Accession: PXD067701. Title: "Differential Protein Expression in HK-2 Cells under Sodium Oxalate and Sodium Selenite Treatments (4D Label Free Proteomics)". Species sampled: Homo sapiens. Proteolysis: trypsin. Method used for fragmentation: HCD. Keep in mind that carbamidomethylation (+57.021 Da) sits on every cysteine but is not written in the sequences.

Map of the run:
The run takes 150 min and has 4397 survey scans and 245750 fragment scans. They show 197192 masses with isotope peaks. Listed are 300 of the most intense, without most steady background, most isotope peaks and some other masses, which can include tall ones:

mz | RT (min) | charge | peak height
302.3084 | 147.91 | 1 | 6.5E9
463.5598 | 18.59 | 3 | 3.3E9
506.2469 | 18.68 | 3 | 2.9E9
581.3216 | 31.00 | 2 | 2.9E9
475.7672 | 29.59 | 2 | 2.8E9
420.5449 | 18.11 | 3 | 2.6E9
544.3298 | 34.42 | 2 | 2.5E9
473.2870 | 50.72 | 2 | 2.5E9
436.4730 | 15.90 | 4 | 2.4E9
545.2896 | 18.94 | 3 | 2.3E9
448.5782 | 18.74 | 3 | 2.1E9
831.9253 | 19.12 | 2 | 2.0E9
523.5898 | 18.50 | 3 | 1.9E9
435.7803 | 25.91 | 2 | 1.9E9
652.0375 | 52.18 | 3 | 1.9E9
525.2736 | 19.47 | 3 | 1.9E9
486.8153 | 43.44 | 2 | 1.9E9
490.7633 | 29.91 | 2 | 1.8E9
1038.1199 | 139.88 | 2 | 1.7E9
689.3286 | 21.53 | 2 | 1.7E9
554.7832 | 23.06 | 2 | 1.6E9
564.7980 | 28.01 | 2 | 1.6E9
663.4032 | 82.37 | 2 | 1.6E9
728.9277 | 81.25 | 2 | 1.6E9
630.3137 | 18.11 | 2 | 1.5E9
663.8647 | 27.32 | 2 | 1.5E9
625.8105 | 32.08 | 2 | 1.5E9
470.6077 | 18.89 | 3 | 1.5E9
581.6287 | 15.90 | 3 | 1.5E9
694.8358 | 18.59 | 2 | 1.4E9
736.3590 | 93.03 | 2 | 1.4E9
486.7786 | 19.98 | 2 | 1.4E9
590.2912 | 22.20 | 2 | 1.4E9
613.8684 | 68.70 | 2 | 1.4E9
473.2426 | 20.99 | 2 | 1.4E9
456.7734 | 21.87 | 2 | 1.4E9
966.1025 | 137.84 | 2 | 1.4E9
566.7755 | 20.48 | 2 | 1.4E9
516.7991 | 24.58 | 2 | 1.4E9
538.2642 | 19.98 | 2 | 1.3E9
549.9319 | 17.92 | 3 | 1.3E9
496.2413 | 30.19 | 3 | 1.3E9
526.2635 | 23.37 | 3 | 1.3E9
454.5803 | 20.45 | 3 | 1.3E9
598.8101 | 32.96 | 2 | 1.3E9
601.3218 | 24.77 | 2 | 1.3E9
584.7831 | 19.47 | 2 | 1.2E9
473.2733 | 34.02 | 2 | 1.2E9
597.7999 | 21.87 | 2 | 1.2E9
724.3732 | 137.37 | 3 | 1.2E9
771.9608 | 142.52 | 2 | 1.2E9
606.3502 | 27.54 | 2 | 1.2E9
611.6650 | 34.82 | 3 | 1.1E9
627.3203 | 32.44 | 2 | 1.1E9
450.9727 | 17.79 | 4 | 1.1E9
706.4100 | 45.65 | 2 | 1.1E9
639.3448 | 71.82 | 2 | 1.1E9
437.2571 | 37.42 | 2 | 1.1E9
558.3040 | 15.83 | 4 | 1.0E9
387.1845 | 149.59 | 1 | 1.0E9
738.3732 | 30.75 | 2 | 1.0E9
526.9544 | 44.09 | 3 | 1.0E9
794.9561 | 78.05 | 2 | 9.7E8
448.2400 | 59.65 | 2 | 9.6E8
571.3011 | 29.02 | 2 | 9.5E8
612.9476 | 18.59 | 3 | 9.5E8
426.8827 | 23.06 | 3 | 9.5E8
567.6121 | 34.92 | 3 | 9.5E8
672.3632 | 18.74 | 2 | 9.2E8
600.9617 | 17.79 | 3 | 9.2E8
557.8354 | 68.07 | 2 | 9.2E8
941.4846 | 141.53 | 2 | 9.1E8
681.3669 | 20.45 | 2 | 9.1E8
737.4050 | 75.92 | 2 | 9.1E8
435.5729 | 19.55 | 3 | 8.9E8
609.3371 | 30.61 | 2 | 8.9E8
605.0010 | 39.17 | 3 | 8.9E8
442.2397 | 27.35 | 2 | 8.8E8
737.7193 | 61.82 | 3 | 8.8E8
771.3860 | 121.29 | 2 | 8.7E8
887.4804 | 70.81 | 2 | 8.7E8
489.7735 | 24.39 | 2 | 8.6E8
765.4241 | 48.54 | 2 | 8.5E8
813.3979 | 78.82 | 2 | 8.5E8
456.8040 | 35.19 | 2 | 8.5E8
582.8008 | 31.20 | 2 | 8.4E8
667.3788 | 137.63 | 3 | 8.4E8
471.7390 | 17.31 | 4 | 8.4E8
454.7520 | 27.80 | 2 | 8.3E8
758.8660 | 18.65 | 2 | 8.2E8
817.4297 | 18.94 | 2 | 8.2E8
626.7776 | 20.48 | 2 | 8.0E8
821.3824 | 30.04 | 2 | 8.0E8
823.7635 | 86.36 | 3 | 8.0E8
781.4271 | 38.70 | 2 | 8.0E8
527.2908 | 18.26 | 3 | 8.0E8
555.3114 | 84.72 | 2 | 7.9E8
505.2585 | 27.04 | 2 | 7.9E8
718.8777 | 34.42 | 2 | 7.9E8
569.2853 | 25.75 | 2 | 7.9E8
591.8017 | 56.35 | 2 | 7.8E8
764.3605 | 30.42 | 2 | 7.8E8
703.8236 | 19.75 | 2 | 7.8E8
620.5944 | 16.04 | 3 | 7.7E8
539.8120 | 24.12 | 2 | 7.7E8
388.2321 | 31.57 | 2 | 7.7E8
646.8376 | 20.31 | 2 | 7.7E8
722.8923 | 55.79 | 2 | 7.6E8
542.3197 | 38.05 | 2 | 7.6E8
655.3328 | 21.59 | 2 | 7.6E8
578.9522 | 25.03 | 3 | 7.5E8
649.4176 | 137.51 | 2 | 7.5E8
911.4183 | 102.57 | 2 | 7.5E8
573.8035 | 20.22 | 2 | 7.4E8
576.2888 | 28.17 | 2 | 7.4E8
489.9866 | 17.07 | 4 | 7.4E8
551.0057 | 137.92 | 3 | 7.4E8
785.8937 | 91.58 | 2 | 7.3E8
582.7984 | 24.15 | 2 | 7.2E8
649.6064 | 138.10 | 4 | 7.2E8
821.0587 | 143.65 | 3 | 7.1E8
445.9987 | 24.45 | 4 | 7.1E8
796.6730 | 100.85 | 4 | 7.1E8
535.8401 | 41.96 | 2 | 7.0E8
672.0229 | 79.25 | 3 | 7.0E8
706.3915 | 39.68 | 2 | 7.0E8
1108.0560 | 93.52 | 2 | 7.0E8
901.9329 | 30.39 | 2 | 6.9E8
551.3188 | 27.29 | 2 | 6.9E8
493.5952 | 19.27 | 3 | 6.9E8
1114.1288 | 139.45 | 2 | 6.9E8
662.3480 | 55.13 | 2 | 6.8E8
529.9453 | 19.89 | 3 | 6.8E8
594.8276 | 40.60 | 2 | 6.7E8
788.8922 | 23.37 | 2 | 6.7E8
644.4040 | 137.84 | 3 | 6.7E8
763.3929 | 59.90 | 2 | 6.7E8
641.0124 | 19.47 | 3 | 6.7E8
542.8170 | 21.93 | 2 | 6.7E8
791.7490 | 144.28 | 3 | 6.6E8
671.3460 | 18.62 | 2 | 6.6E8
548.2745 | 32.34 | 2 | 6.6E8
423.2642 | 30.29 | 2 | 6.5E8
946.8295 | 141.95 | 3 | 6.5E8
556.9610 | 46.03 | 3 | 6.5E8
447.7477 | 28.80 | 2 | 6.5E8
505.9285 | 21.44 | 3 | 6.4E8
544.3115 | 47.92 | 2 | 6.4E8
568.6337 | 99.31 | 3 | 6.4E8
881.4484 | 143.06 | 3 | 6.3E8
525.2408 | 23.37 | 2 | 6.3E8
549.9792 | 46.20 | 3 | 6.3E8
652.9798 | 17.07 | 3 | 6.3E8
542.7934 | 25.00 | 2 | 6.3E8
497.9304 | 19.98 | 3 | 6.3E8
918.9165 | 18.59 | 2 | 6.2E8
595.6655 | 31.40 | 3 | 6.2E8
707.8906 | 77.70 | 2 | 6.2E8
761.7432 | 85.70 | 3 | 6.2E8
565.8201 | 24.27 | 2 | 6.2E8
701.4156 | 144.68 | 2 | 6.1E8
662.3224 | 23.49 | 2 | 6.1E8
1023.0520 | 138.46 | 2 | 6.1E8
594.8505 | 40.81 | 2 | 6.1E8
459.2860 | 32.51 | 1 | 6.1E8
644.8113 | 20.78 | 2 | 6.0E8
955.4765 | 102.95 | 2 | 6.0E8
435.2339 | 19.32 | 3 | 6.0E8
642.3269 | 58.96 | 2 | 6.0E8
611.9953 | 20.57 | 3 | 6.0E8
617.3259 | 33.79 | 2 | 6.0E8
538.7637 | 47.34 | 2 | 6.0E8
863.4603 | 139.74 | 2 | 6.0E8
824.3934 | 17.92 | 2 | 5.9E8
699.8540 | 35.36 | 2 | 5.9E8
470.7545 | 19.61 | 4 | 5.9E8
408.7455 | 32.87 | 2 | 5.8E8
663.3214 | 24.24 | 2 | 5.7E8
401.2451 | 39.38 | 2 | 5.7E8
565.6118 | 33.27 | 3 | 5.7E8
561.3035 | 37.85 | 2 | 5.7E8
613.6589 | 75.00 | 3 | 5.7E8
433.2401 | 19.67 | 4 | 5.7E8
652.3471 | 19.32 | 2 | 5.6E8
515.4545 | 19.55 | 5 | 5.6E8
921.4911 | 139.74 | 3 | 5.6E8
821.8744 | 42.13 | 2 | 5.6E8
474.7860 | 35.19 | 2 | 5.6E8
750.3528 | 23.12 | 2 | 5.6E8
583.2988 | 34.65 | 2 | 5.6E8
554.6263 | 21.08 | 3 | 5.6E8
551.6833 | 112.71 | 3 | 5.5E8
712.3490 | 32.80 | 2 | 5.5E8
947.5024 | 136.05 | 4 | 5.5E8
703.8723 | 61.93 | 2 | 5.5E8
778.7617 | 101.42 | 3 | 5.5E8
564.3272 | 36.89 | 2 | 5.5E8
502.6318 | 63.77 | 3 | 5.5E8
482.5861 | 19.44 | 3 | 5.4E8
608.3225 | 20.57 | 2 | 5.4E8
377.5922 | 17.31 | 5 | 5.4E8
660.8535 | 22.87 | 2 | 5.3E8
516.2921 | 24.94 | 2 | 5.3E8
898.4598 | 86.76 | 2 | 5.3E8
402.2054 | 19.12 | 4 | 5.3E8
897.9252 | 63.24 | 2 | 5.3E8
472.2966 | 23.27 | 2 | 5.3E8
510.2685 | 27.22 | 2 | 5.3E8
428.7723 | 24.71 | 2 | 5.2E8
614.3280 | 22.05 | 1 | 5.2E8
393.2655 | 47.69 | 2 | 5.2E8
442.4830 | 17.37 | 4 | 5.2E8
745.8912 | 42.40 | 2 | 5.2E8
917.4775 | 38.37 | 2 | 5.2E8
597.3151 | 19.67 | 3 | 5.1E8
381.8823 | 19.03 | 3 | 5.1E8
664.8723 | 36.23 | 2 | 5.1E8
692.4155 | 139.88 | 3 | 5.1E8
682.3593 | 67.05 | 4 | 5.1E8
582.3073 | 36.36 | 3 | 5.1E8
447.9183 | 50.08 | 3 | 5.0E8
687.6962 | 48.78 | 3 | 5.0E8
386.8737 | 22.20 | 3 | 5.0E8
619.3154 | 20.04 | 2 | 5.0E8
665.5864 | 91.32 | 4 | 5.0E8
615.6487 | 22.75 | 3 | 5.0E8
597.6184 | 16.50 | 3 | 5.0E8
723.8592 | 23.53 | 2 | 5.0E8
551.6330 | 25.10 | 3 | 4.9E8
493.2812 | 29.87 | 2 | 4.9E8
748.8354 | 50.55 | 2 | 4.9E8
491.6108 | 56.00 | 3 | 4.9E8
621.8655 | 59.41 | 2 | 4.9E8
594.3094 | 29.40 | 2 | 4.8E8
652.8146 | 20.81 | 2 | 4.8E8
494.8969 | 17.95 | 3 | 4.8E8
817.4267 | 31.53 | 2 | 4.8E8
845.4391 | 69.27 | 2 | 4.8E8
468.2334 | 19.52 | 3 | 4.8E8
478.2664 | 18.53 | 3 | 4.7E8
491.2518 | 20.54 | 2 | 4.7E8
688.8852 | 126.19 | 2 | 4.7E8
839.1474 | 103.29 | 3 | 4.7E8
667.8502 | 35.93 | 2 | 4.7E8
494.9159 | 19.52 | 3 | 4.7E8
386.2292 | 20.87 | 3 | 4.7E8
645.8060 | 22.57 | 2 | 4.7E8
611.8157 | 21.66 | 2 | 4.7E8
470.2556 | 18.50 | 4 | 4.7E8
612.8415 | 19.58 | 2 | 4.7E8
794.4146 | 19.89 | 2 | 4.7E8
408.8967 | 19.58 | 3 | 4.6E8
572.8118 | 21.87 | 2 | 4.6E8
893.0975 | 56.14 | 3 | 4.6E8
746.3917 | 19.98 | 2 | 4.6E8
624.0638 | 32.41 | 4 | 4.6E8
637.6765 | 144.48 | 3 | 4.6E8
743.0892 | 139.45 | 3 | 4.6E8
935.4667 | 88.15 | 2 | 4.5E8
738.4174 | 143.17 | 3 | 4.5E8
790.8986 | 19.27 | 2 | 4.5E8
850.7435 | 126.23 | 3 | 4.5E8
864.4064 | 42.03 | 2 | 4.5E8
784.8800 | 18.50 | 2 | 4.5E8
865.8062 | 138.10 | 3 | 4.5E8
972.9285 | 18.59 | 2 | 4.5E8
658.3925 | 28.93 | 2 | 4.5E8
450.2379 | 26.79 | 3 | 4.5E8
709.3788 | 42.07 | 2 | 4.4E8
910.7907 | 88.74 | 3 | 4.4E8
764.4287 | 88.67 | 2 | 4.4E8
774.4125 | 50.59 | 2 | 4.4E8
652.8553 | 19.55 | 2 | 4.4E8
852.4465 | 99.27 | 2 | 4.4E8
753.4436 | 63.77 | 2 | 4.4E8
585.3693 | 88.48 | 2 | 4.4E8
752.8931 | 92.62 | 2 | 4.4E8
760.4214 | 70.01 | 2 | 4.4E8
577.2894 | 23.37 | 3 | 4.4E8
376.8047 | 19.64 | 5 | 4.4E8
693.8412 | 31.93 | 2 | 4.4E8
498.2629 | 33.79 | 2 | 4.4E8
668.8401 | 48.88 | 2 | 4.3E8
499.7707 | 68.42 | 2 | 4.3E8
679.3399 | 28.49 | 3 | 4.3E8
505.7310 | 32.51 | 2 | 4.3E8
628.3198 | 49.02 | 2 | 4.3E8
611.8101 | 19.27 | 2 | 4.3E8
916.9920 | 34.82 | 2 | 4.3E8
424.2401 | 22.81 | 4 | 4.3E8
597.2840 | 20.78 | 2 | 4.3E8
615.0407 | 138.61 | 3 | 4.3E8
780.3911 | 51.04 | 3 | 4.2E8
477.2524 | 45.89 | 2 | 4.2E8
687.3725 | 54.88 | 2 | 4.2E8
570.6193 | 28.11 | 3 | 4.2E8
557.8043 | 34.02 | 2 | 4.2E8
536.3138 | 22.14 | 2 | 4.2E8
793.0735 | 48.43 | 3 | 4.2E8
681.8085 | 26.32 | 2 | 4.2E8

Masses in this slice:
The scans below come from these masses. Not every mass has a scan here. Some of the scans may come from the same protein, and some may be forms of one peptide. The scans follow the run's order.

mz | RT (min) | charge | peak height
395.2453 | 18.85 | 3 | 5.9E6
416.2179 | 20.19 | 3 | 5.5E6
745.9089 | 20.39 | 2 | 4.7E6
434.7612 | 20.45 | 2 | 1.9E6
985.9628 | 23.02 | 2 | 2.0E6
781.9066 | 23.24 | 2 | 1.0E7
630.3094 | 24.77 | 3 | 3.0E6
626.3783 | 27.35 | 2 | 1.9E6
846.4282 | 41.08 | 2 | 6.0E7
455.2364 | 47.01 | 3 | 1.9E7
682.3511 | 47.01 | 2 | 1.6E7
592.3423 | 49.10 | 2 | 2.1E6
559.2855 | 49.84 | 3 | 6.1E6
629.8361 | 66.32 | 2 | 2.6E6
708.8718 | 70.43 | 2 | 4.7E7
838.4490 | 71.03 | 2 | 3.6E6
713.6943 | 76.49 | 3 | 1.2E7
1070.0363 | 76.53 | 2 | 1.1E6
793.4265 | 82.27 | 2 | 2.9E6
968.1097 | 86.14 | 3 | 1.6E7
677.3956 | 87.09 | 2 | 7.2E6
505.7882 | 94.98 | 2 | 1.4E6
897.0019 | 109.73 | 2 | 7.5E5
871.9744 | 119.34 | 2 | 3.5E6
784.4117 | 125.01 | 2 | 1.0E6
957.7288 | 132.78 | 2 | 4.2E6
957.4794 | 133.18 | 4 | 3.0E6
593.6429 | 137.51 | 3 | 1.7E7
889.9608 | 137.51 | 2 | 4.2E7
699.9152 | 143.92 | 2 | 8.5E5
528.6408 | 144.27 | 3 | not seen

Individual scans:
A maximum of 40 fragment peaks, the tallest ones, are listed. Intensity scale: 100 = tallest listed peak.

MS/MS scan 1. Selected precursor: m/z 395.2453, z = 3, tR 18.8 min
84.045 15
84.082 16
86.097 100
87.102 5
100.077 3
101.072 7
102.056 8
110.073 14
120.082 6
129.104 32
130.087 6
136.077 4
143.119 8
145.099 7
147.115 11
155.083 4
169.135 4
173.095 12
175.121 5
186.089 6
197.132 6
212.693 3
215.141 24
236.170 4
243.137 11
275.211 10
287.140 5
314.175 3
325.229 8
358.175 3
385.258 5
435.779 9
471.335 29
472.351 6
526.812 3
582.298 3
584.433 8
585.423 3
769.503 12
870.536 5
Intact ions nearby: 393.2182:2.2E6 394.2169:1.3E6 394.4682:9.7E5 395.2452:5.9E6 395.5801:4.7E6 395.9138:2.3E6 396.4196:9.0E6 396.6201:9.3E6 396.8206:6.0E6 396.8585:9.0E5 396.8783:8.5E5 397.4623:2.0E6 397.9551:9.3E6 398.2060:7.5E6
Top candidate: LEATGQLPVKK
Match confidence: secure
Source protein: Elongation factor G, mitochondrial (GFM1, Q96RP9)
Identified fragments: immonium L/I = 86.097, y1-18 = 129.104, y4 = 471.335, a2 = 215.141, immonium K-17 = 84.082, immonium E-18 = 84.045, y7 = 769.503, AT internal = 173.095, b2 = 243.137, y1 = 147.115, y2 = 275.211, y8(2+) = 435.779, immonium E = 102.056, PVK internal = 325.229, AT-28 internal = 145.099, immonium Q = 101.072, y1-17 = 130.087, PV internal = 197.132, GQ internal = 186.089, immonium L/I+i = 87.102, TGQ internal = 287.140, y7(2+) = 385.258, AT-18 internal = 155.083, PV-28 internal = 169.135, y4(2+) = 236.170, y10-18(2+) = 526.812, b6-18 = 582.298, b3 = 314.175, ATGQ internal = 358.175

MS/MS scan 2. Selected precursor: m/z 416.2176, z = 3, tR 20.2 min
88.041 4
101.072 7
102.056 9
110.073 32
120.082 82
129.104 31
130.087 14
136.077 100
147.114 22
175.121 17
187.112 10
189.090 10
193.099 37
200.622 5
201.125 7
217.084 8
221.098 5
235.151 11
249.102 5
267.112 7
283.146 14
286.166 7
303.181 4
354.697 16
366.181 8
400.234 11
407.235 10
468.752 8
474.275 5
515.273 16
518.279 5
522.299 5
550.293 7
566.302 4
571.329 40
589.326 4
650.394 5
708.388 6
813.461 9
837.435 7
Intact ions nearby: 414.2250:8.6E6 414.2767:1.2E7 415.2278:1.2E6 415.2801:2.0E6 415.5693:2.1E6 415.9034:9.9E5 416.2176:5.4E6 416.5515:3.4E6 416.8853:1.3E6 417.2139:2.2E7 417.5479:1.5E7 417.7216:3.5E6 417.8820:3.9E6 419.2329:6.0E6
Top candidate: FYVEHPEVAR
Match confidence: secure
Source protein: Probable ATP-dependent RNA helicase DDX17 (DDX17, Q92841)
Identified fragments: immonium Y = 136.077, immonium F = 120.082, y5 = 571.329, immonium H = 110.073, y1 = 175.121, y6(2+) = 354.697, a2 = 283.146, immonium E = 102.056, y8(2+) = 468.752, VEH internal = 366.181, y9(2+) = 550.293, y5(2+) = 286.166, EH internal = 267.112, y7 = 837.435, y6 = 708.388, y4 = 474.275, EH-18 internal = 249.102

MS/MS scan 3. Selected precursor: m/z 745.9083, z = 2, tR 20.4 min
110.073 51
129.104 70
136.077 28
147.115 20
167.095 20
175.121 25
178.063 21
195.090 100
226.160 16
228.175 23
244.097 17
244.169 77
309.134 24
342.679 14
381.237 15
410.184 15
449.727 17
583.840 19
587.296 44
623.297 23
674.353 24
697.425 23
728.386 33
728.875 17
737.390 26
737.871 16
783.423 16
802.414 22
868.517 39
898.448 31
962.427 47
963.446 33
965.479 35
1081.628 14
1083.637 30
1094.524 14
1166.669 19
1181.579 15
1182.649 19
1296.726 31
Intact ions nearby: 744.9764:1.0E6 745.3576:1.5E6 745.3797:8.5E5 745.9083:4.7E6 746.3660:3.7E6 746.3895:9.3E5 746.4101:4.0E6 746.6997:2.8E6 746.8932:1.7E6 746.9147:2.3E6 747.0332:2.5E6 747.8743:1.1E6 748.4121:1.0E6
Top candidate: GHNTNVGAIVFHPK
Match confidence: probable
Source protein: U4/U6 small nuclear ribonucleoprotein Prp4 (PRPF4, O43172)
Identified fragments: b2 = 195.090, y2 = 244.169, y1-18 = 129.104, immonium H = 110.073, y8 = 868.517, y12 = 1296.726, prec-17(2+) = 737.390, b3 = 309.134, b6 = 623.297, y1 = 147.115, a2 = 167.095, y2-18 = 226.160, b4 = 410.184, y10 = 1081.628
Apparently also in the isolation window: RQTSGGPVDASSEYQQELER, 3+, precursor 746.36. Ions: y1 = 175.121, b6 = 587.296, y5 = 674.353, b8 = 783.423, y6 = 802.414, b9 = 898.448, y7 = 965.479, y8 = 1094.524

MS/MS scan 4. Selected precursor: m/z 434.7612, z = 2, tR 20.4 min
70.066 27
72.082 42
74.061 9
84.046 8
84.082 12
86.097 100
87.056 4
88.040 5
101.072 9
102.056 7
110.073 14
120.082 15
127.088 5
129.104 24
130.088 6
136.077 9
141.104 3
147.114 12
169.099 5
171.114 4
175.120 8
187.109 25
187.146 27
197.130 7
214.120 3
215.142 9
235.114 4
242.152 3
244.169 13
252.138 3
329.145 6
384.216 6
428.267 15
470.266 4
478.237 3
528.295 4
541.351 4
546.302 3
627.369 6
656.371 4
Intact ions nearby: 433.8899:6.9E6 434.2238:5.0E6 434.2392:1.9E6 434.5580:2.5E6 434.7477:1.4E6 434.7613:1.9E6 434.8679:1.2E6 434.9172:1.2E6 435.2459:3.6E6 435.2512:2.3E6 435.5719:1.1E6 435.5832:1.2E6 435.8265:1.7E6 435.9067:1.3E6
Top candidate: GAIVFHPK
Match confidence: uncertain
Source protein: U4/U6 small nuclear ribonucleoprotein Prp4 (PRPF4, O43172), if the peptide is right
Identified fragments: immonium L/I = 86.097, immonium V = 72.082, immonium P = 70.066, y1-18 = 129.104, immonium F = 120.082, immonium H = 110.073, y2 = 244.169, y1 = 147.114, immonium K-17 = 84.082, a2 = 101.072, y1-17 = 130.088, y5 = 627.369, y4 = 528.295, b3 = 242.152

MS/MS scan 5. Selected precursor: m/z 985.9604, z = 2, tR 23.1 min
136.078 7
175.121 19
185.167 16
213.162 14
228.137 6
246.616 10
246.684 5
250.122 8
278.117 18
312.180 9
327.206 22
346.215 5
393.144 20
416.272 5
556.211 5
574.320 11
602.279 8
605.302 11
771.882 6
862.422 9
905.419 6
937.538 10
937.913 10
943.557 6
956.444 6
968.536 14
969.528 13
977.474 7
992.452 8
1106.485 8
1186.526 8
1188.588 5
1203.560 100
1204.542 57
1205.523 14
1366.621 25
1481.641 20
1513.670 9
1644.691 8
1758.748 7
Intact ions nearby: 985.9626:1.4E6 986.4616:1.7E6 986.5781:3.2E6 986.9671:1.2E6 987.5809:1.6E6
Top candidate: VINYDYPNSSEDYVHR
Match confidence: secure
Source protein: Probable ATP-dependent RNA helicase DDX17 (DDX17, Q92841)
Identified fragments: y10 = 1203.560, y11 = 1366.621, b3 = 327.206, y12 = 1481.641, NYD internal = 393.144, y1 = 175.121, NY internal = 278.117, a2 = 185.167, b2 = 213.162, y4 = 574.320, b5 = 605.302, y2 = 312.180, y10(2+) = 602.279, NY-28 internal = 250.122, y10-17 = 1186.526, y13 = 1644.691, y9 = 1106.485, y8 = 992.452, immonium Y = 136.078, y14 = 1758.748, y7 = 905.419, IN internal = 228.137, NYDY internal = 556.211

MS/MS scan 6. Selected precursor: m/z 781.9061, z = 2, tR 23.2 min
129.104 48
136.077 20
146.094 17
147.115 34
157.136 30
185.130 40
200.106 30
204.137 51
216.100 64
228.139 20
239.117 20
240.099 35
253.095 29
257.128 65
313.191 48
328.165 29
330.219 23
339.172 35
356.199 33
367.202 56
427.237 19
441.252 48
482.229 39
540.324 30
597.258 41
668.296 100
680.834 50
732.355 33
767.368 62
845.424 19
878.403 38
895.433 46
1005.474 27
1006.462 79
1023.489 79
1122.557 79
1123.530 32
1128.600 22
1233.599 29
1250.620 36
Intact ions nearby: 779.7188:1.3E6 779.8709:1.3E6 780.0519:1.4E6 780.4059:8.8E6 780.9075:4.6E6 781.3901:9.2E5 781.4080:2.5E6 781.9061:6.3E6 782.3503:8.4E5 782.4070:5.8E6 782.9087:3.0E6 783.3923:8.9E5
Top candidate: LAQQVQQVADDYGK
Match confidence: secure
Source protein: Probable ATP-dependent RNA helicase DDX17 (DDX17, Q92841)
Identified fragments: y6 = 668.296, y9-17 = 1006.462, y10 = 1122.557, y9 = 1023.489, QQ internal = 257.128, y7 = 767.368, y3 = 367.202, y2 = 204.137, y12-18(2+) = 680.834, b3 = 313.191, b4 = 441.252, y1-18 = 129.104, y8 = 895.433, y5 = 597.258, b2 = 185.130, y4 = 482.229, y8-17 = 878.403, y11 = 1250.620, y1 = 147.115, QQV internal = 356.199, b5 = 540.324, AQ internal = 200.106, a2 = 157.136, y11-17 = 1233.599, AQQ internal = 328.165, y9-18 = 1005.474, QV internal = 228.139, immonium Y = 136.077, AQQV internal = 427.237

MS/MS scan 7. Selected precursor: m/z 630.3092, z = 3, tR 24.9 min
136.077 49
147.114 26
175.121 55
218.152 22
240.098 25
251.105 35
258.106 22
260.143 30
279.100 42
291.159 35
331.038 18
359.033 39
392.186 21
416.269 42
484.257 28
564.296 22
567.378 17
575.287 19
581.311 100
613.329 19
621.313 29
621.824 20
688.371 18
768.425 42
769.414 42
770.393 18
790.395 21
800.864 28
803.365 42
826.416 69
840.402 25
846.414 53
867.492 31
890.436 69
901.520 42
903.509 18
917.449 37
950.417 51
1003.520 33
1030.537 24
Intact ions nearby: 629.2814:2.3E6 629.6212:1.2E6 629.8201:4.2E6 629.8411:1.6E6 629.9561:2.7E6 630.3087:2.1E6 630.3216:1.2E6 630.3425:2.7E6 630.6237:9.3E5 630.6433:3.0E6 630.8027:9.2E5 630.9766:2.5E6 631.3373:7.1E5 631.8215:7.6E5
Top candidate: GDGGKVECFIGSTPPPDR
Match confidence: probable
Source protein: Kin of IRRE-like protein 1 (KIRREL1, Q96J84)
Identified fragments: y5 = 581.311, y8 = 826.416, y1 = 175.121, b9 = 950.417, y5(2+) = 291.159, y4 = 484.257

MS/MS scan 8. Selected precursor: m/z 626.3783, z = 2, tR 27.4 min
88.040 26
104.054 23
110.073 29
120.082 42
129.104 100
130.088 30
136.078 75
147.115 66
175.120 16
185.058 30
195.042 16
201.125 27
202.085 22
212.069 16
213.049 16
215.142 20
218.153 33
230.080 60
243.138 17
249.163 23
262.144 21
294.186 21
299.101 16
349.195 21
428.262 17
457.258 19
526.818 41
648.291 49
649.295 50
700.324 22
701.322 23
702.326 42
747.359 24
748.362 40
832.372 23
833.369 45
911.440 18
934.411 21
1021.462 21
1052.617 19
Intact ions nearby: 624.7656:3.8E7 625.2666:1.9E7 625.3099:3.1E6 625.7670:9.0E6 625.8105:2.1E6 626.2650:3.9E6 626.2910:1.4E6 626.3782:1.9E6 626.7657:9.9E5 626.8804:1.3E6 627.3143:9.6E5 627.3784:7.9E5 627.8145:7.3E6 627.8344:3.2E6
Top candidate: KAPDDLVAPVVK
Match confidence: uncertain
Source protein: U4/U6 small nuclear ribonucleoprotein Prp4 (PRPF4, O43172), if the peptide is right
Identified fragments: y1-18 = 129.104, y1 = 147.115, y1-17 = 130.088, immonium D = 88.040, y10 = 1052.617

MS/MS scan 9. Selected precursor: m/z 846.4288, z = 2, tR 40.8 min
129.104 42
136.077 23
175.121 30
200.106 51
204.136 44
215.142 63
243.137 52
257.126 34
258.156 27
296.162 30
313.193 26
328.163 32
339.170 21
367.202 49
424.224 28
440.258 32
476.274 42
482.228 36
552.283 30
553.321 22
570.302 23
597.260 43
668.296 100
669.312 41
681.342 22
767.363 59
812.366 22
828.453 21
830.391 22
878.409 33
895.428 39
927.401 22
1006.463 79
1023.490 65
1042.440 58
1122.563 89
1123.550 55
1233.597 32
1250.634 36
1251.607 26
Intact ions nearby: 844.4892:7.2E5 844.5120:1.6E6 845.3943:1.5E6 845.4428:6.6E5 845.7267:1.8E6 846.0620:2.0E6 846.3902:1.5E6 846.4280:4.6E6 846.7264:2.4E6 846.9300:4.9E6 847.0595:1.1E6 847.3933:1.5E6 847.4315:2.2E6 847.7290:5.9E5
Compared with scan 6, this peptide measures about 129.05 Da heavier. Shared peaks include scan 6's y3, y4, y5, y6, y7, y8, y9 and y10. Moved by the same mass: scan 6's b4 to 570.302 (b5 here).
Top candidate: ELAQQVQQVADDYGK
Match confidence: secure
Source protein: Probable ATP-dependent RNA helicase DDX17 (DDX17, Q92841)
Identified fragments: y6 = 668.296, y10 = 1122.563, y9-17 = 1006.463, y9 = 1023.490, a2 = 215.142, y7 = 767.363, b2 = 243.137, AQ internal = 200.106, y3 = 367.202, y2 = 204.136, y5 = 597.260, y1-18 = 129.104, y8 = 895.428, y4 = 482.228, QQ internal = 257.126, y8-17 = 878.409, AQQ internal = 328.163, y11-17 = 1233.597, b3-18 = 296.162, b5-18 = 552.283, b4-18 = 424.224, LAQ internal = 313.193, immonium Y = 136.077, b5 = 570.302

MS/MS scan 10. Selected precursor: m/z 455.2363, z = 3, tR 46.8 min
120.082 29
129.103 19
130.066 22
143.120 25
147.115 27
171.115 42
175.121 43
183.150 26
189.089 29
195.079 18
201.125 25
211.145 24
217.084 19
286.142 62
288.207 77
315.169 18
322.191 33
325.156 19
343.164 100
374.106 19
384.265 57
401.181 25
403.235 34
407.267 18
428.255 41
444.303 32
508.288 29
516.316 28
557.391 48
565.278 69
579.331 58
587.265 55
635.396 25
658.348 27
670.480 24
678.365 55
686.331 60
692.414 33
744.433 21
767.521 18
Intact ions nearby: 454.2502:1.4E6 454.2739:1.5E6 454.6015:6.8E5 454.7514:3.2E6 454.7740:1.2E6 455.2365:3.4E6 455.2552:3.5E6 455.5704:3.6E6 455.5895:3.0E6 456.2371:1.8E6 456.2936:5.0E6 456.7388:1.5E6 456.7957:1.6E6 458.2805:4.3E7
Top candidate: ERDWVLNEFR
Match confidence: secure
Source protein: Probable ATP-dependent RNA helicase DDX17 (DDX17, Q92841)
Identified fragments: y4 = 565.278, b5 = 686.331, y5 = 678.365, b4 = 587.265, y1 = 175.121, y2 = 322.191, immonium F = 120.082, b3 = 401.181

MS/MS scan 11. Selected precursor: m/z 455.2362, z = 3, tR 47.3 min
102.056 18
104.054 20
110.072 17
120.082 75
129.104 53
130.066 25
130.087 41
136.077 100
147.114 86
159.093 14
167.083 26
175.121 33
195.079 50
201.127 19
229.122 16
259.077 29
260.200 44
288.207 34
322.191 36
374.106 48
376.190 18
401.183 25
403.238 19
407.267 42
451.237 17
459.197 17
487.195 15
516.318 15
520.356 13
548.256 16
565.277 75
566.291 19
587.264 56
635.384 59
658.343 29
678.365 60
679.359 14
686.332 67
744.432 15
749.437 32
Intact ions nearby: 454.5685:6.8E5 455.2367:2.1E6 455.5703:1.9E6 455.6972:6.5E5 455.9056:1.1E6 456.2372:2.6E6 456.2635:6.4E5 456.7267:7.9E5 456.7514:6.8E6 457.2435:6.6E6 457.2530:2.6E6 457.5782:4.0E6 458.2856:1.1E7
Same precursor as scan 10 and at about the same time. The peaks in common include scan 10's b3, b4, b5, y1, y2, y4 and y5.
Top candidate: ERDWVLNEFR
Match confidence: secure
Source protein: Probable ATP-dependent RNA helicase DDX17 (DDX17, Q92841)
Identified fragments: y4 = 565.277, immonium F = 120.082, b5 = 686.332, y5 = 678.365, b4 = 587.264, y2 = 322.191, y1 = 175.121, b3 = 401.183, a1 = 102.056, y3 = 451.237, y4-17 = 548.256, immonium W = 159.093

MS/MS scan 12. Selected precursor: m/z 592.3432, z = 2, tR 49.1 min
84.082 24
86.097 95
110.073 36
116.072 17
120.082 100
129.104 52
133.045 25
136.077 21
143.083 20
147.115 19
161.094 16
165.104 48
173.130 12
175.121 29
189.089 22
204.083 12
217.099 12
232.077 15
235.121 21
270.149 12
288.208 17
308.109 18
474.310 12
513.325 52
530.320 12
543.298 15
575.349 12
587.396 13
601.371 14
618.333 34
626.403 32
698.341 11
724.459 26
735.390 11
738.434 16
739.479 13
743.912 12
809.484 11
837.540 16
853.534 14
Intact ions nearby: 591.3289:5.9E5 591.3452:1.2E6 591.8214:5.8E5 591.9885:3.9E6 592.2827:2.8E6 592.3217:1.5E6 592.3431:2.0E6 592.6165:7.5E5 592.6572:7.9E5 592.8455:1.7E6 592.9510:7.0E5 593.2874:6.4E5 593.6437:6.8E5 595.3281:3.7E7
Top candidate: LGCNIIPLQR
Match confidence: favoured
Source protein: 26S proteasome non-ATPase regulatory subunit 9 (PSMD9, O00233), if the peptide is right
Identified fragments: immonium L/I = 86.097, y5 = 626.403, y1 = 175.121, immonium C(cam) = 133.045, y7 = 853.534, y6 = 739.479

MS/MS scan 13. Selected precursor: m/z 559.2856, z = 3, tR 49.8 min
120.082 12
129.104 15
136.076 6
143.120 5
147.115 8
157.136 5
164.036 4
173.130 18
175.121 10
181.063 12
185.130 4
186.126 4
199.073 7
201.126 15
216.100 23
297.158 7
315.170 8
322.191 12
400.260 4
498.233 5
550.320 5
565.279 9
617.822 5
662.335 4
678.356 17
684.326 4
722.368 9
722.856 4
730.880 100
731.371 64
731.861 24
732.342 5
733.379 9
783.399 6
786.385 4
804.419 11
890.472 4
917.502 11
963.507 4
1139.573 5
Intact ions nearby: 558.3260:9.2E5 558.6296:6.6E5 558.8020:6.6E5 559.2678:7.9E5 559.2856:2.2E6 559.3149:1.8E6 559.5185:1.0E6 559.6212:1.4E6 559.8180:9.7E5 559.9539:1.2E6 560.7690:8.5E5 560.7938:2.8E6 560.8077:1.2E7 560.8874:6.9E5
Compared with scan 10, this peptide measures about 312.15 Da heavier. Recurring here: that scan's y1, y2, y4 and y5.
Top candidate: SQPERDWVLNEFR
Match confidence: secure
Source protein: Probable ATP-dependent RNA helicase DDX17 (DDX17, Q92841)
Identified fragments: y11(2+) = 730.880, b2 = 216.100, y5 = 678.356, immonium F = 120.082, y2 = 322.191, y1 = 175.121, y11-17(2+) = 722.368, y4 = 565.279, b2-17 = 199.073, y9(2+) = 617.822, PERD internal = 498.233, y12-17(2+) = 786.385, y7 = 963.507

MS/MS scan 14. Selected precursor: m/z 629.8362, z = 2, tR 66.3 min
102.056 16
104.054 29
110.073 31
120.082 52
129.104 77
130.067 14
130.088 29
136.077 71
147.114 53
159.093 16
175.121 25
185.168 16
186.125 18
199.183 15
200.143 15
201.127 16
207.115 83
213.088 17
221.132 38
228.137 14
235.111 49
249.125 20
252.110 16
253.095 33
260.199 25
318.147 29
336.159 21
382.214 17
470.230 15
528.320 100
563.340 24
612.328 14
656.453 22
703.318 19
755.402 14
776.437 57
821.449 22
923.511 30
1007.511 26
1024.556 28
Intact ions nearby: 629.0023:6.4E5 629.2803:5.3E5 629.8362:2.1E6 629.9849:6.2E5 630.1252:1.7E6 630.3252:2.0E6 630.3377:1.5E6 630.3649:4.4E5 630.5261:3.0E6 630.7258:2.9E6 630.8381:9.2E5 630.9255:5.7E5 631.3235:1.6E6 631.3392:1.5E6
Top candidate: AYTFFTPGNLK
Match confidence: secure
Source protein: Probable ATP-dependent RNA helicase DDX17 (DDX17, Q92841)
Identified fragments: y5 = 528.320, a2 = 207.115, y1-18 = 129.104, immonium Y = 136.077, y7 = 776.437, y1 = 147.114, immonium F = 120.082, b2 = 235.111, TF-28 internal = 221.132, y8 = 923.511, y1-17 = 130.088, b3-18 = 318.147, y9 = 1024.556, y2 = 260.199, b3 = 336.159, TF internal = 249.125, PGNL internal = 382.214, NL-28 internal = 200.143, NL internal = 228.137

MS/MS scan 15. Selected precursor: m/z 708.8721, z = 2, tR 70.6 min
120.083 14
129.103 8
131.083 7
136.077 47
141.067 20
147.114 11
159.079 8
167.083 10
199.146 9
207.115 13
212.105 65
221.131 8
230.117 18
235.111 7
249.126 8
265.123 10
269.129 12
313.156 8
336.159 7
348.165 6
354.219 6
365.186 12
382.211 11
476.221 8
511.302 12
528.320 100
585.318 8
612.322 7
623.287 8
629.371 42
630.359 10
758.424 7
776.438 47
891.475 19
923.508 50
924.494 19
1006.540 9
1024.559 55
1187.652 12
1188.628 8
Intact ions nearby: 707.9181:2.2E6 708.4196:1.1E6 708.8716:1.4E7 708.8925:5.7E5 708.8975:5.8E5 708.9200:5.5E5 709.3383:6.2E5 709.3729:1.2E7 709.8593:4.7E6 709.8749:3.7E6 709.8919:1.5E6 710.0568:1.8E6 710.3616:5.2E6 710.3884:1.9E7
Relative to scan 14, this peptide measures about 158.07 Da heavier. Recurring here: scan 14's y1, y5, y7, y8 and y9.
Top candidate: GTAYTFFTPGNLK
Match confidence: secure
Source protein: Probable ATP-dependent RNA helicase DDX17 (DDX17, Q92841)
Identified fragments: y5 = 528.320, b3-18 = 212.105, y9 = 1024.559, y8 = 923.508, immonium Y = 136.077, y7 = 776.438, y6 = 629.371, b2-18 = 141.067, b3 = 230.117, immonium F = 120.083, AY-28 internal = 207.115, PGN internal = 269.129, PGNL internal = 382.211, y1 = 147.114, YT internal = 265.123, y9-18 = 1006.540, y1-18 = 129.103, b2 = 159.079, TF-28 internal = 221.131, b5-18 = 476.221, TF internal = 249.126, y10-18(2+) = 585.318, b6-18 = 623.287, y7-18 = 758.424, AY internal = 235.111, TAY internal = 336.159, a2 = 131.083

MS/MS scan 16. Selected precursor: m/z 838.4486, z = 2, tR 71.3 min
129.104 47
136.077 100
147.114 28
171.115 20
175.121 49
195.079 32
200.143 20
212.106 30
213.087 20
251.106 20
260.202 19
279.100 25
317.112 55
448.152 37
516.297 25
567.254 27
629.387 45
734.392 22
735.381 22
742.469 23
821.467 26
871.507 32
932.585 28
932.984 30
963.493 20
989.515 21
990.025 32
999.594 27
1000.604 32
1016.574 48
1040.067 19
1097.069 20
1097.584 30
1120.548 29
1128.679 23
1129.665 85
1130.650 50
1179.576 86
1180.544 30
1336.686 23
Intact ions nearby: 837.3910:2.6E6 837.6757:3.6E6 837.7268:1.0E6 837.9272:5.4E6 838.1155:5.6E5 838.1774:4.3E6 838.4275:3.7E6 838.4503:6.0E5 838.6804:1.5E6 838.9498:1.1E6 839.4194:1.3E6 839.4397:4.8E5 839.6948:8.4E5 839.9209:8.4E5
Top candidate: DSNMVLSNSNQLLLK
Match confidence: probable
Source protein: Kin of IRRE-like protein 1 (KIRREL1, Q96J84)
Identified fragments: y10 = 1129.665, b3 = 317.112, y9 = 1016.574, y1-18 = 129.104, b4 = 448.152, y1 = 147.114, y2 = 260.202

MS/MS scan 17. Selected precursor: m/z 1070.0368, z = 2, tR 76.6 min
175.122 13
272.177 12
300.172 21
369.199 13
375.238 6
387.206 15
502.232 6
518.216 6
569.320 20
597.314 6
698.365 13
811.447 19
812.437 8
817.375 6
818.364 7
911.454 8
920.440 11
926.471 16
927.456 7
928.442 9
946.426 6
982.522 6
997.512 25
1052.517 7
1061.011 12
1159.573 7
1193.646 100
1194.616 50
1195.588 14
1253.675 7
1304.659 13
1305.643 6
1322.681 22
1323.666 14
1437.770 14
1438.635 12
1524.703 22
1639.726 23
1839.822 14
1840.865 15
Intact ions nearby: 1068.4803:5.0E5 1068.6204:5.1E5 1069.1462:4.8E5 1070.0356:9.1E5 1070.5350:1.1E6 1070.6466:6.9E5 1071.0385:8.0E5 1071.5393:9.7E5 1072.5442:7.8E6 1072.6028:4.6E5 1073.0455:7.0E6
Top candidate: LWSLDSDEPVADIEGHTVR
Match confidence: secure
Source protein: U4/U6 small nuclear ribonucleoprotein Prp4 (PRPF4, O43172)
Identified fragments: y11 = 1193.646, y9 = 997.512, y12 = 1322.681, b2 = 300.172, y5 = 569.320, y7 = 811.447, y8 = 926.471, b3 = 387.206, b11-18 = 1195.588, y1 = 175.122, b3-18 = 369.199, y6 = 698.365, y12-18 = 1304.659, a2 = 272.177, prec-18(2+) = 1061.011, y17(2+) = 920.440, y17-18(2+) = 911.454, b7 = 817.375, y12-17 = 1305.643, y11(2+) = 597.314, y3 = 375.238, b8 = 946.426, WSLD internal = 502.232

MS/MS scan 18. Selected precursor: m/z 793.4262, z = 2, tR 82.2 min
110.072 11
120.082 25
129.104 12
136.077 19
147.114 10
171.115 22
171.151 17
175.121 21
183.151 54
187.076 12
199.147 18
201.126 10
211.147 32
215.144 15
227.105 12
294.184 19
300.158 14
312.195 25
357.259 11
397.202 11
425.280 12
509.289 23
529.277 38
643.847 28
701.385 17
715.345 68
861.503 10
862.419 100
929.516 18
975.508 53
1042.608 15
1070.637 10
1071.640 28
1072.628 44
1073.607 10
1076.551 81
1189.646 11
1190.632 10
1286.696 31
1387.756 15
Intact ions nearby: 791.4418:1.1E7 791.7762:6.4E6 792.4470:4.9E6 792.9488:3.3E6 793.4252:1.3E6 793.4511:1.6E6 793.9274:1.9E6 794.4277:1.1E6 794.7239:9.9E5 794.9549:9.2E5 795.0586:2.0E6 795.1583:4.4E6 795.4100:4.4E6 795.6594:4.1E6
Top candidate: LGEPITLFGEGPAER
Match confidence: secure
Source protein: U4/U6 small nuclear ribonucleoprotein Prp4 (PRPF4, O43172)
Identified fragments: y8 = 862.419, y10 = 1076.551, y7 = 715.345, PI-28 internal = 183.151, y9 = 975.508, y5 = 529.277, PI internal = 211.147, y12 = 1286.696, y12(2+) = 643.847, PIT internal = 312.195, immonium F = 120.082, b2 = 171.115, y1 = 175.121, PIT-18 internal = 294.184, IT internal = 215.144, b3 = 300.158, PITL internal = 425.280, EP internal = 227.105, y11 = 1189.646

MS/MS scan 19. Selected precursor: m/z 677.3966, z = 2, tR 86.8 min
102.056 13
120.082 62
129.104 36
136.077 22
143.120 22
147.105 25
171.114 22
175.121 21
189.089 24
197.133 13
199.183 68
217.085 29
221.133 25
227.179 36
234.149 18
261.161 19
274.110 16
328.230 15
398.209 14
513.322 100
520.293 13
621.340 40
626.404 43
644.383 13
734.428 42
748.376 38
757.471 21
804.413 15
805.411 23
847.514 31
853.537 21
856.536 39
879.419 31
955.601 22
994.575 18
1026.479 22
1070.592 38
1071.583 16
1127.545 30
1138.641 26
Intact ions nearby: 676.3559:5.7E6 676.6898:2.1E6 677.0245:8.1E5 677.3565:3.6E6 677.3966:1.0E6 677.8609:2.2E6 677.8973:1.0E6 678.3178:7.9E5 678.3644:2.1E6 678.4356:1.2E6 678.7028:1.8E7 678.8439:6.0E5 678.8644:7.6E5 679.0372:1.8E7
Top candidate: GLLGCNIIPLQR
Match confidence: secure
Source protein: 26S proteasome non-ATPase regulatory subunit 9 (PSMD9, O00233)
Identified fragments: y4 = 513.322, y5 = 626.404, y9 = 1070.592, a2 = 143.120, b2 = 171.114, y1 = 175.121, y7 = 853.537
Apparently also in the isolation window: SGGPVVVLVQLER, 2+, precursor 676.91. Ions: b5 = 398.209, y5 = 644.383, y7 = 856.536, y8 = 955.601

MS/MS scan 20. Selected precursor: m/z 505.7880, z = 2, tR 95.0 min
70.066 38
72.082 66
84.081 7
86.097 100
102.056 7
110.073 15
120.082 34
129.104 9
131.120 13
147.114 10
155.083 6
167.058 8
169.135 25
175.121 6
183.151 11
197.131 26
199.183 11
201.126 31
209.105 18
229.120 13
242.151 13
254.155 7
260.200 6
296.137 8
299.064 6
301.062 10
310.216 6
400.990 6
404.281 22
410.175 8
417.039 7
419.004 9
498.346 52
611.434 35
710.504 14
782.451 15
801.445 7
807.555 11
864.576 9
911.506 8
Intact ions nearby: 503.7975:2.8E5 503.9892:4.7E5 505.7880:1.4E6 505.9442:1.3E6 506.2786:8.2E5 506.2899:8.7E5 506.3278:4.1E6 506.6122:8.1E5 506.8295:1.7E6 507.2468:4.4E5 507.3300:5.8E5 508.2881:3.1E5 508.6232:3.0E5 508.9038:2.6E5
Top candidate: unidentified

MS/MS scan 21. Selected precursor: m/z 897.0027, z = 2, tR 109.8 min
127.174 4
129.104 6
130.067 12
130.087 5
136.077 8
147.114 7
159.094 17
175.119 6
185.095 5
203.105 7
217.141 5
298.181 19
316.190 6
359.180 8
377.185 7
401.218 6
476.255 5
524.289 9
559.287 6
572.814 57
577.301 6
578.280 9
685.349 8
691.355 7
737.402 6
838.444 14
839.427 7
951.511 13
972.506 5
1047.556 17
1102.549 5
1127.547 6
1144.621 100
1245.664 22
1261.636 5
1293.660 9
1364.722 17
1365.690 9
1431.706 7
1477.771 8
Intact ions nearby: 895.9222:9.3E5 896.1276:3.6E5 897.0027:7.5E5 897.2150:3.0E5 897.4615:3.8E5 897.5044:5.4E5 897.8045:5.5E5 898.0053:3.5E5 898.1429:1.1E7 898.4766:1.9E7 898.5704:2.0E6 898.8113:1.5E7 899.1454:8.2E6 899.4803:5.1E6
Top candidate: TTIIADNIIFLSDQTK
Match confidence: secure
Source protein: Single-stranded DNA-binding protein, mitochondrial (SSBP1, Q04837)
Identified fragments: b3-18 = 298.181, y9-17 = 1047.556, y12 = 1364.722, y7 = 838.444, y8 = 951.511, y11 = 1293.660, y9-17(2+) = 524.289, y5 = 578.280, y13 = 1477.771, b2 = 203.105, y1 = 147.114, y6 = 691.355, y1-18 = 129.104, b3 = 316.190, y8(2+) = 476.255, b2-18 = 185.095, y1-17 = 130.087

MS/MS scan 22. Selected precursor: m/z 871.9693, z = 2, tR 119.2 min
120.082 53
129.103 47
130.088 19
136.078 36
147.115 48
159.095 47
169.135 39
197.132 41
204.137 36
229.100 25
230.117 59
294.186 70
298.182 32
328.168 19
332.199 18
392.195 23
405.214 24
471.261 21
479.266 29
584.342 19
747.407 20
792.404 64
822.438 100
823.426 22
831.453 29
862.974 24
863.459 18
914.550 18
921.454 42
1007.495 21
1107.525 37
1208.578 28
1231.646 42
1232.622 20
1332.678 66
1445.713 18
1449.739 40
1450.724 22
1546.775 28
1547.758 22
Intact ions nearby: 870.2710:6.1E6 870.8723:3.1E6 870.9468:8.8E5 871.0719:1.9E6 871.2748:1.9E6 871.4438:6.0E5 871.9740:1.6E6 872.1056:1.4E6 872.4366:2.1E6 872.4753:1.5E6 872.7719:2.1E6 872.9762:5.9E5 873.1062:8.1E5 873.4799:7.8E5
Top candidate: QTLHQKPTEEKEFK
Match confidence: uncertain
Source protein: PR domain zinc finger protein 5 (PRDM5, Q9NQX1), if the peptide is right
Identified fragments: y2 = 294.186, b2 = 230.117, immonium F = 120.082, y1 = 147.115, y1-18 = 129.103, b12 = 1449.739, y3-18 = 405.214, prec-18(2+) = 862.974, y1-17 = 130.088, prec-17(2+) = 863.459

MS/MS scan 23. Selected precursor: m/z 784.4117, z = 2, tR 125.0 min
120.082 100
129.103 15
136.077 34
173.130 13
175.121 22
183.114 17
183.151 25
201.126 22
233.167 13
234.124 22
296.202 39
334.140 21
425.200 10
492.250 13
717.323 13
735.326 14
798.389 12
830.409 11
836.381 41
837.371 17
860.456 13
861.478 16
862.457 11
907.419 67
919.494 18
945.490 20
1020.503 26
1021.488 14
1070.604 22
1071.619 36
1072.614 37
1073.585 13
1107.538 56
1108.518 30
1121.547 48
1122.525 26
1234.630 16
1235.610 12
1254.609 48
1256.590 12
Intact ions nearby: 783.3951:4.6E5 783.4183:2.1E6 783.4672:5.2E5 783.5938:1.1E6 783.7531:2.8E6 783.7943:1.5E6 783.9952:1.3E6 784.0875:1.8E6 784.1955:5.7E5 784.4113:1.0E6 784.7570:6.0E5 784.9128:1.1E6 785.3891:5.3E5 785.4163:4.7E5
Top candidate: VTIFSLATNEMWR
Match confidence: secure
Source protein: Single-stranded DNA-binding protein, mitochondrial (SSBP1, Q04837)
Identified fragments: immonium F = 120.082, y7 = 907.419, y9 = 1107.538, y10 = 1254.609, y6 = 836.381, b3-18 = 296.202, y8 = 1020.503, b2 = 201.126, y1 = 175.121, b2-18 = 183.114, y5 = 735.326, y5-18 = 717.323, a2 = 173.130

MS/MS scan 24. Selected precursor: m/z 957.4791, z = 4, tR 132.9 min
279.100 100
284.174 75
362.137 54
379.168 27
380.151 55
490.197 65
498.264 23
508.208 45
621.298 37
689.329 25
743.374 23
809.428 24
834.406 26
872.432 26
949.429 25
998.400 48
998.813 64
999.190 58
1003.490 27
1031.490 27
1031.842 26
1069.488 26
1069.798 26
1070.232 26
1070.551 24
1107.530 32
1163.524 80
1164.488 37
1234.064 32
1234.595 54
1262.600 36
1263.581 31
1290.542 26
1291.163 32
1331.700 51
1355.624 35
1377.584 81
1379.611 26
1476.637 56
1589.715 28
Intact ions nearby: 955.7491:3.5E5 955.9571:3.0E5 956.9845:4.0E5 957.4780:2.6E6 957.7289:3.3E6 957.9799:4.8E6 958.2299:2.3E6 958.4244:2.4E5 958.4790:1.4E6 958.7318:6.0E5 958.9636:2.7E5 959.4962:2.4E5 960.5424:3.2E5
Top candidate: DYTQINVGNLELSANHNILQIVDVCMESEKDHK
Match confidence: probable
Source protein: Probable ATP-dependent RNA helicase DDX17 (DDX17, Q92841)
Identified fragments: b2 = 279.100, y11 = 1377.584, y2 = 284.174, b4-18 = 490.197, y12 = 1476.637, b3 = 380.151, b3-18 = 362.137, b4 = 508.208, b5 = 621.298, y21(2+) = 1234.064, y13 = 1589.715, y27(3+) = 1031.490, y7 = 872.432, b7 = 834.406, y6 = 743.374

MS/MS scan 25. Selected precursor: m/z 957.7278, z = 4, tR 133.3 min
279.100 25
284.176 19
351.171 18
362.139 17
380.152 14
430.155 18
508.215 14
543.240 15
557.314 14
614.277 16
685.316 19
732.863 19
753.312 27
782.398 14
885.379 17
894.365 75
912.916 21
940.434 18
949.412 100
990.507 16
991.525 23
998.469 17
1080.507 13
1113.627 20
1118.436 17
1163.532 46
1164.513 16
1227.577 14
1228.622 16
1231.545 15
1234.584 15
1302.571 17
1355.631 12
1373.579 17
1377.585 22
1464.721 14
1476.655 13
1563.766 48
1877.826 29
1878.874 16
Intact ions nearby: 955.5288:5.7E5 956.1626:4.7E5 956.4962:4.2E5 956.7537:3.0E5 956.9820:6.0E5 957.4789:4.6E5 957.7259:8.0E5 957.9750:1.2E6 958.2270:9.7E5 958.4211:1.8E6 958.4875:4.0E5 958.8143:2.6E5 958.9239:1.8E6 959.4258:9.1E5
Top candidate: DYTQINVGNLELSANHN[Deamidated]ILQIVDVCMESEKDHK
Match confidence: outside chance
Other possibilities: DYTQINVGNLELSAN[Deamidated]HNILQIVDVCMESEKDHK (outside chance); DYTQINVGNLELSANHNILQIVDVCMESEKDHK selected as M+1 (outside chance)
Source protein: Probable ATP-dependent RNA helicase DDX17 (DDX17, Q92841), if the peptide is right
Identified fragments (first sequence): b2 = 279.100, y11 = 1377.585, y2 = 284.176, b3-18 = 362.139, y21(2+) = 1234.584, b3 = 380.152, b4 = 508.215, y12 = 1476.655, y23(2+) = 1355.631

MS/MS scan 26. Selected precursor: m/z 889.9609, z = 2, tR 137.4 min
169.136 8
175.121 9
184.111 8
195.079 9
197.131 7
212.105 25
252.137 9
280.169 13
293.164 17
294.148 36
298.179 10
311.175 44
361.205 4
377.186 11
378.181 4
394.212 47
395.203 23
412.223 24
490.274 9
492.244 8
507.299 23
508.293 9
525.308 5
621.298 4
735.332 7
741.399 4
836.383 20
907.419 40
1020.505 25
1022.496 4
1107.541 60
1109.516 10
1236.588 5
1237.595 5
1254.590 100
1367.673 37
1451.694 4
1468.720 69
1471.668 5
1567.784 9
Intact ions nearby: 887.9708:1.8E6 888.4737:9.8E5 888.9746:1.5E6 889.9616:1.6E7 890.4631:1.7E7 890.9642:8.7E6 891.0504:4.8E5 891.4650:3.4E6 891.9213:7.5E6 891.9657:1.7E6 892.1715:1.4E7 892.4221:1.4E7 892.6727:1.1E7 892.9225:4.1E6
Compared with scan 23, the neutral mass is about 211.10 Da heavier. The peaks in common include that scan's y1, y5, y6, y7, y8 and y9. Shifted by that mass: that scan's b2 to 412.223 (b4 here).
Top candidate: NPVTIFSLATNEMWR
Match confidence: secure
Source protein: Single-stranded DNA-binding protein, mitochondrial (SSBP1, Q04837)
Identified fragments: y9 = 1107.541, b4-18 = 394.212, b3 = 311.175, y7 = 907.419, b3-17 = 294.148, b2 = 212.105, y8 = 1020.505, b4 = 412.223, b5-18 = 507.299, y6 = 836.383, b3-18 = 293.164, PVT-18 internal = 280.169, PVT internal = 298.179, y1 = 175.121, b2-17 = 195.079, PV-28 internal = 169.136, a2 = 184.111, y3 = 492.244, y5 = 735.332, PV internal = 197.131, b5 = 525.308, y10-18+i = 1237.595, y10-18 = 1236.588, y2 = 361.205, b7-18 = 741.399

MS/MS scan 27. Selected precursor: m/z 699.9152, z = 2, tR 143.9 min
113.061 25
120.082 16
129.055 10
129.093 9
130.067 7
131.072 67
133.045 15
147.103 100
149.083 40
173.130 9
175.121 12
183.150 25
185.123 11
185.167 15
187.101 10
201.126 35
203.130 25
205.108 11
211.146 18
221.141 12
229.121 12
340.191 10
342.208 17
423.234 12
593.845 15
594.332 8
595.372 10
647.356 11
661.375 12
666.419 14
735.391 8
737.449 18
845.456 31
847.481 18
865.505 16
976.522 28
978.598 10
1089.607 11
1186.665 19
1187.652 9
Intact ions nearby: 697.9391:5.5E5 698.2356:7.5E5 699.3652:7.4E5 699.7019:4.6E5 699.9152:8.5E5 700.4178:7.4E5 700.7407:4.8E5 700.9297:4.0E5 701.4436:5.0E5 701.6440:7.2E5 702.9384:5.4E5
Top candidate: LVPLETVLDMLR
Match confidence: secure
Source protein: Adenylate kinase isoenzyme 1 (AK1, P00568)
Identified fragments: y8 = 976.522, y10 = 1186.665, y7 = 847.481, a2 = 185.167, y1 = 175.121, y5 = 647.356, y9 = 1089.607

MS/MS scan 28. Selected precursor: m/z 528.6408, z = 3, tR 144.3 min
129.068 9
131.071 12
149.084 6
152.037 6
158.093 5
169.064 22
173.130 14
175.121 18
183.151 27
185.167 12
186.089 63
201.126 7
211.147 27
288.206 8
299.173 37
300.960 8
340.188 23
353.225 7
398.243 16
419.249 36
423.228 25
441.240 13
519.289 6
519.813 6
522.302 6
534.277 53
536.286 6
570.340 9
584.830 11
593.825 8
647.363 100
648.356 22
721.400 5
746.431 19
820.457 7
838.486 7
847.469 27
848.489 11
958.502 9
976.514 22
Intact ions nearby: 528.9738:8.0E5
Against scan 27, the neutral mass is about 185.08 Da heavier. Shared peaks include that scan's y1, y5, y7 and y8.
Top candidate: GQLVPLETVLDMLR
Match confidence: secure
Source protein: Adenylate kinase isoenzyme 1 (AK1, P00568)
Identified fragments: y5 = 647.363, b2 = 186.089, y4 = 534.277, b3 = 299.173, y3 = 419.249, PL-28 internal = 183.151, PL internal = 211.147, y7 = 847.469, PLE internal = 340.188, b2-17 = 169.064, y8 = 976.514, y6 = 746.431, y1 = 175.121, b4 = 398.243, TV-28 internal = 173.130, PLET internal = 441.240, y10-18(2+) = 584.830, y8-18 = 958.502, y10(2+) = 593.825, y2 = 288.206, b8 = 838.486, TV internal = 201.126, b8-18 = 820.457, a2 = 158.093

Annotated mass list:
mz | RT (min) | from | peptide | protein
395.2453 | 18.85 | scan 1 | LEATGQLPVKK | GFM1
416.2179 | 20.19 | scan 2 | FYVEHPEVAR | DDX17
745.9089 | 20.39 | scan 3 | GHNTNVGAIVFHPK | PRPF4
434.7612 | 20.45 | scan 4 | GAIVFHPK (uncertain) | PRPF4, if the peptide is right
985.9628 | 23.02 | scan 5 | VINYDYPNSSEDYVHR | DDX17
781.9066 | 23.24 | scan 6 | LAQQVQQVADDYGK | DDX17
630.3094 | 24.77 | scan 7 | GDGGKVECFIGSTPPPDR | KIRREL1
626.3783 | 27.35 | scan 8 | KAPDDLVAPVVK (only a guess) | PRPF4, if the peptide is right
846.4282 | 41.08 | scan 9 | ELAQQVQQVADDYGK | DDX17
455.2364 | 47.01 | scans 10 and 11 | ERDWVLNEFR | DDX17
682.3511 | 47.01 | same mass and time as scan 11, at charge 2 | ERDWVLNEFR | DDX17
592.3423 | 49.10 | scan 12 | LGCNIIPLQR (uncertain) | PSMD9, if the peptide is right
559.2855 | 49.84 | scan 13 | SQPERDWVLNEFR | DDX17
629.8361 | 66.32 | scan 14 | AYTFFTPGNLK | DDX17
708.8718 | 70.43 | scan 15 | GTAYTFFTPGNLK | DDX17
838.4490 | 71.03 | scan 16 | DSNMVLSNSNQLLLK | KIRREL1
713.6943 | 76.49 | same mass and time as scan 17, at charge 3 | LWSLDSDEPVADIEGHTVR | PRPF4
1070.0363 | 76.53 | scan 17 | LWSLDSDEPVADIEGHTVR | PRPF4
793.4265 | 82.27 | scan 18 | LGEPITLFGEGPAER | PRPF4
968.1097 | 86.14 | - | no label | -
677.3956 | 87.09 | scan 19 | GLLGCNIIPLQR | PSMD9
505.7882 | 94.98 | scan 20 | no label | -
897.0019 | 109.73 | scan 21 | TTIIADNIIFLSDQTK | SSBP1
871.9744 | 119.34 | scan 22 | QTLHQKPTEEKEFK (uncertain) | PRDM5, if the peptide is right
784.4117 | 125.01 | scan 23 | VTIFSLATNEMWR | SSBP1
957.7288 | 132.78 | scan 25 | DYTQINVGNLELSANHN[Deamidated]ILQIVDVCMESEKDHK (only a guess) | DDX17, if the peptide is right
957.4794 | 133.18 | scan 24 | DYTQINVGNLELSANHNILQIVDVCMESEKDHK | DDX17
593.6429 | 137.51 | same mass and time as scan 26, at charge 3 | NPVTIFSLATNEMWR | SSBP1
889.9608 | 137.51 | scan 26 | NPVTIFSLATNEMWR | SSBP1
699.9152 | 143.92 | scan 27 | LVPLETVLDMLR | AK1
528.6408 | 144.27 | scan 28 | GQLVPLETVLDMLR | AK1

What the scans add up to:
- Scans 2, 5, 6, 9, 10, 11, 13, 14, 15 and 24: 9 peptides of Probable ATP-dependent RNA helicase DDX17 (DDX17, Q92841). These scans cover residues 134-143, 255-269, 373-405, 453-465, 490-505 and 516-528 of its 729 residues. Scan 25 may belong here too.
- Scans 3, 17 and 18: 3 peptides of U4/U6 small nuclear ribonucleoprotein Prp4 (PRPF4, O43172). These scans cover residues 115-129, 271-284 and 307-325 of its 522 residues. Scans 4 and 8 may belong here too.
- Scans 7 and 16: 2 peptides of Kin of IRRE-like protein 1 (KIRREL1, Q96J84). These scans cover residues 345-359 and 406-423 of its 757 residues.
- Scans 21, 23 and 26: 3 peptides of Single-stranded DNA-binding protein, mitochondrial (SSBP1, Q04837). These scans cover residues 52-66 and 130-145 of its 148 residues.
- Scans 27 and 28: 2 peptides of Adenylate kinase isoenzyme 1 (AK1, P00568). These scans cover residues 64-77 of its 194 residues.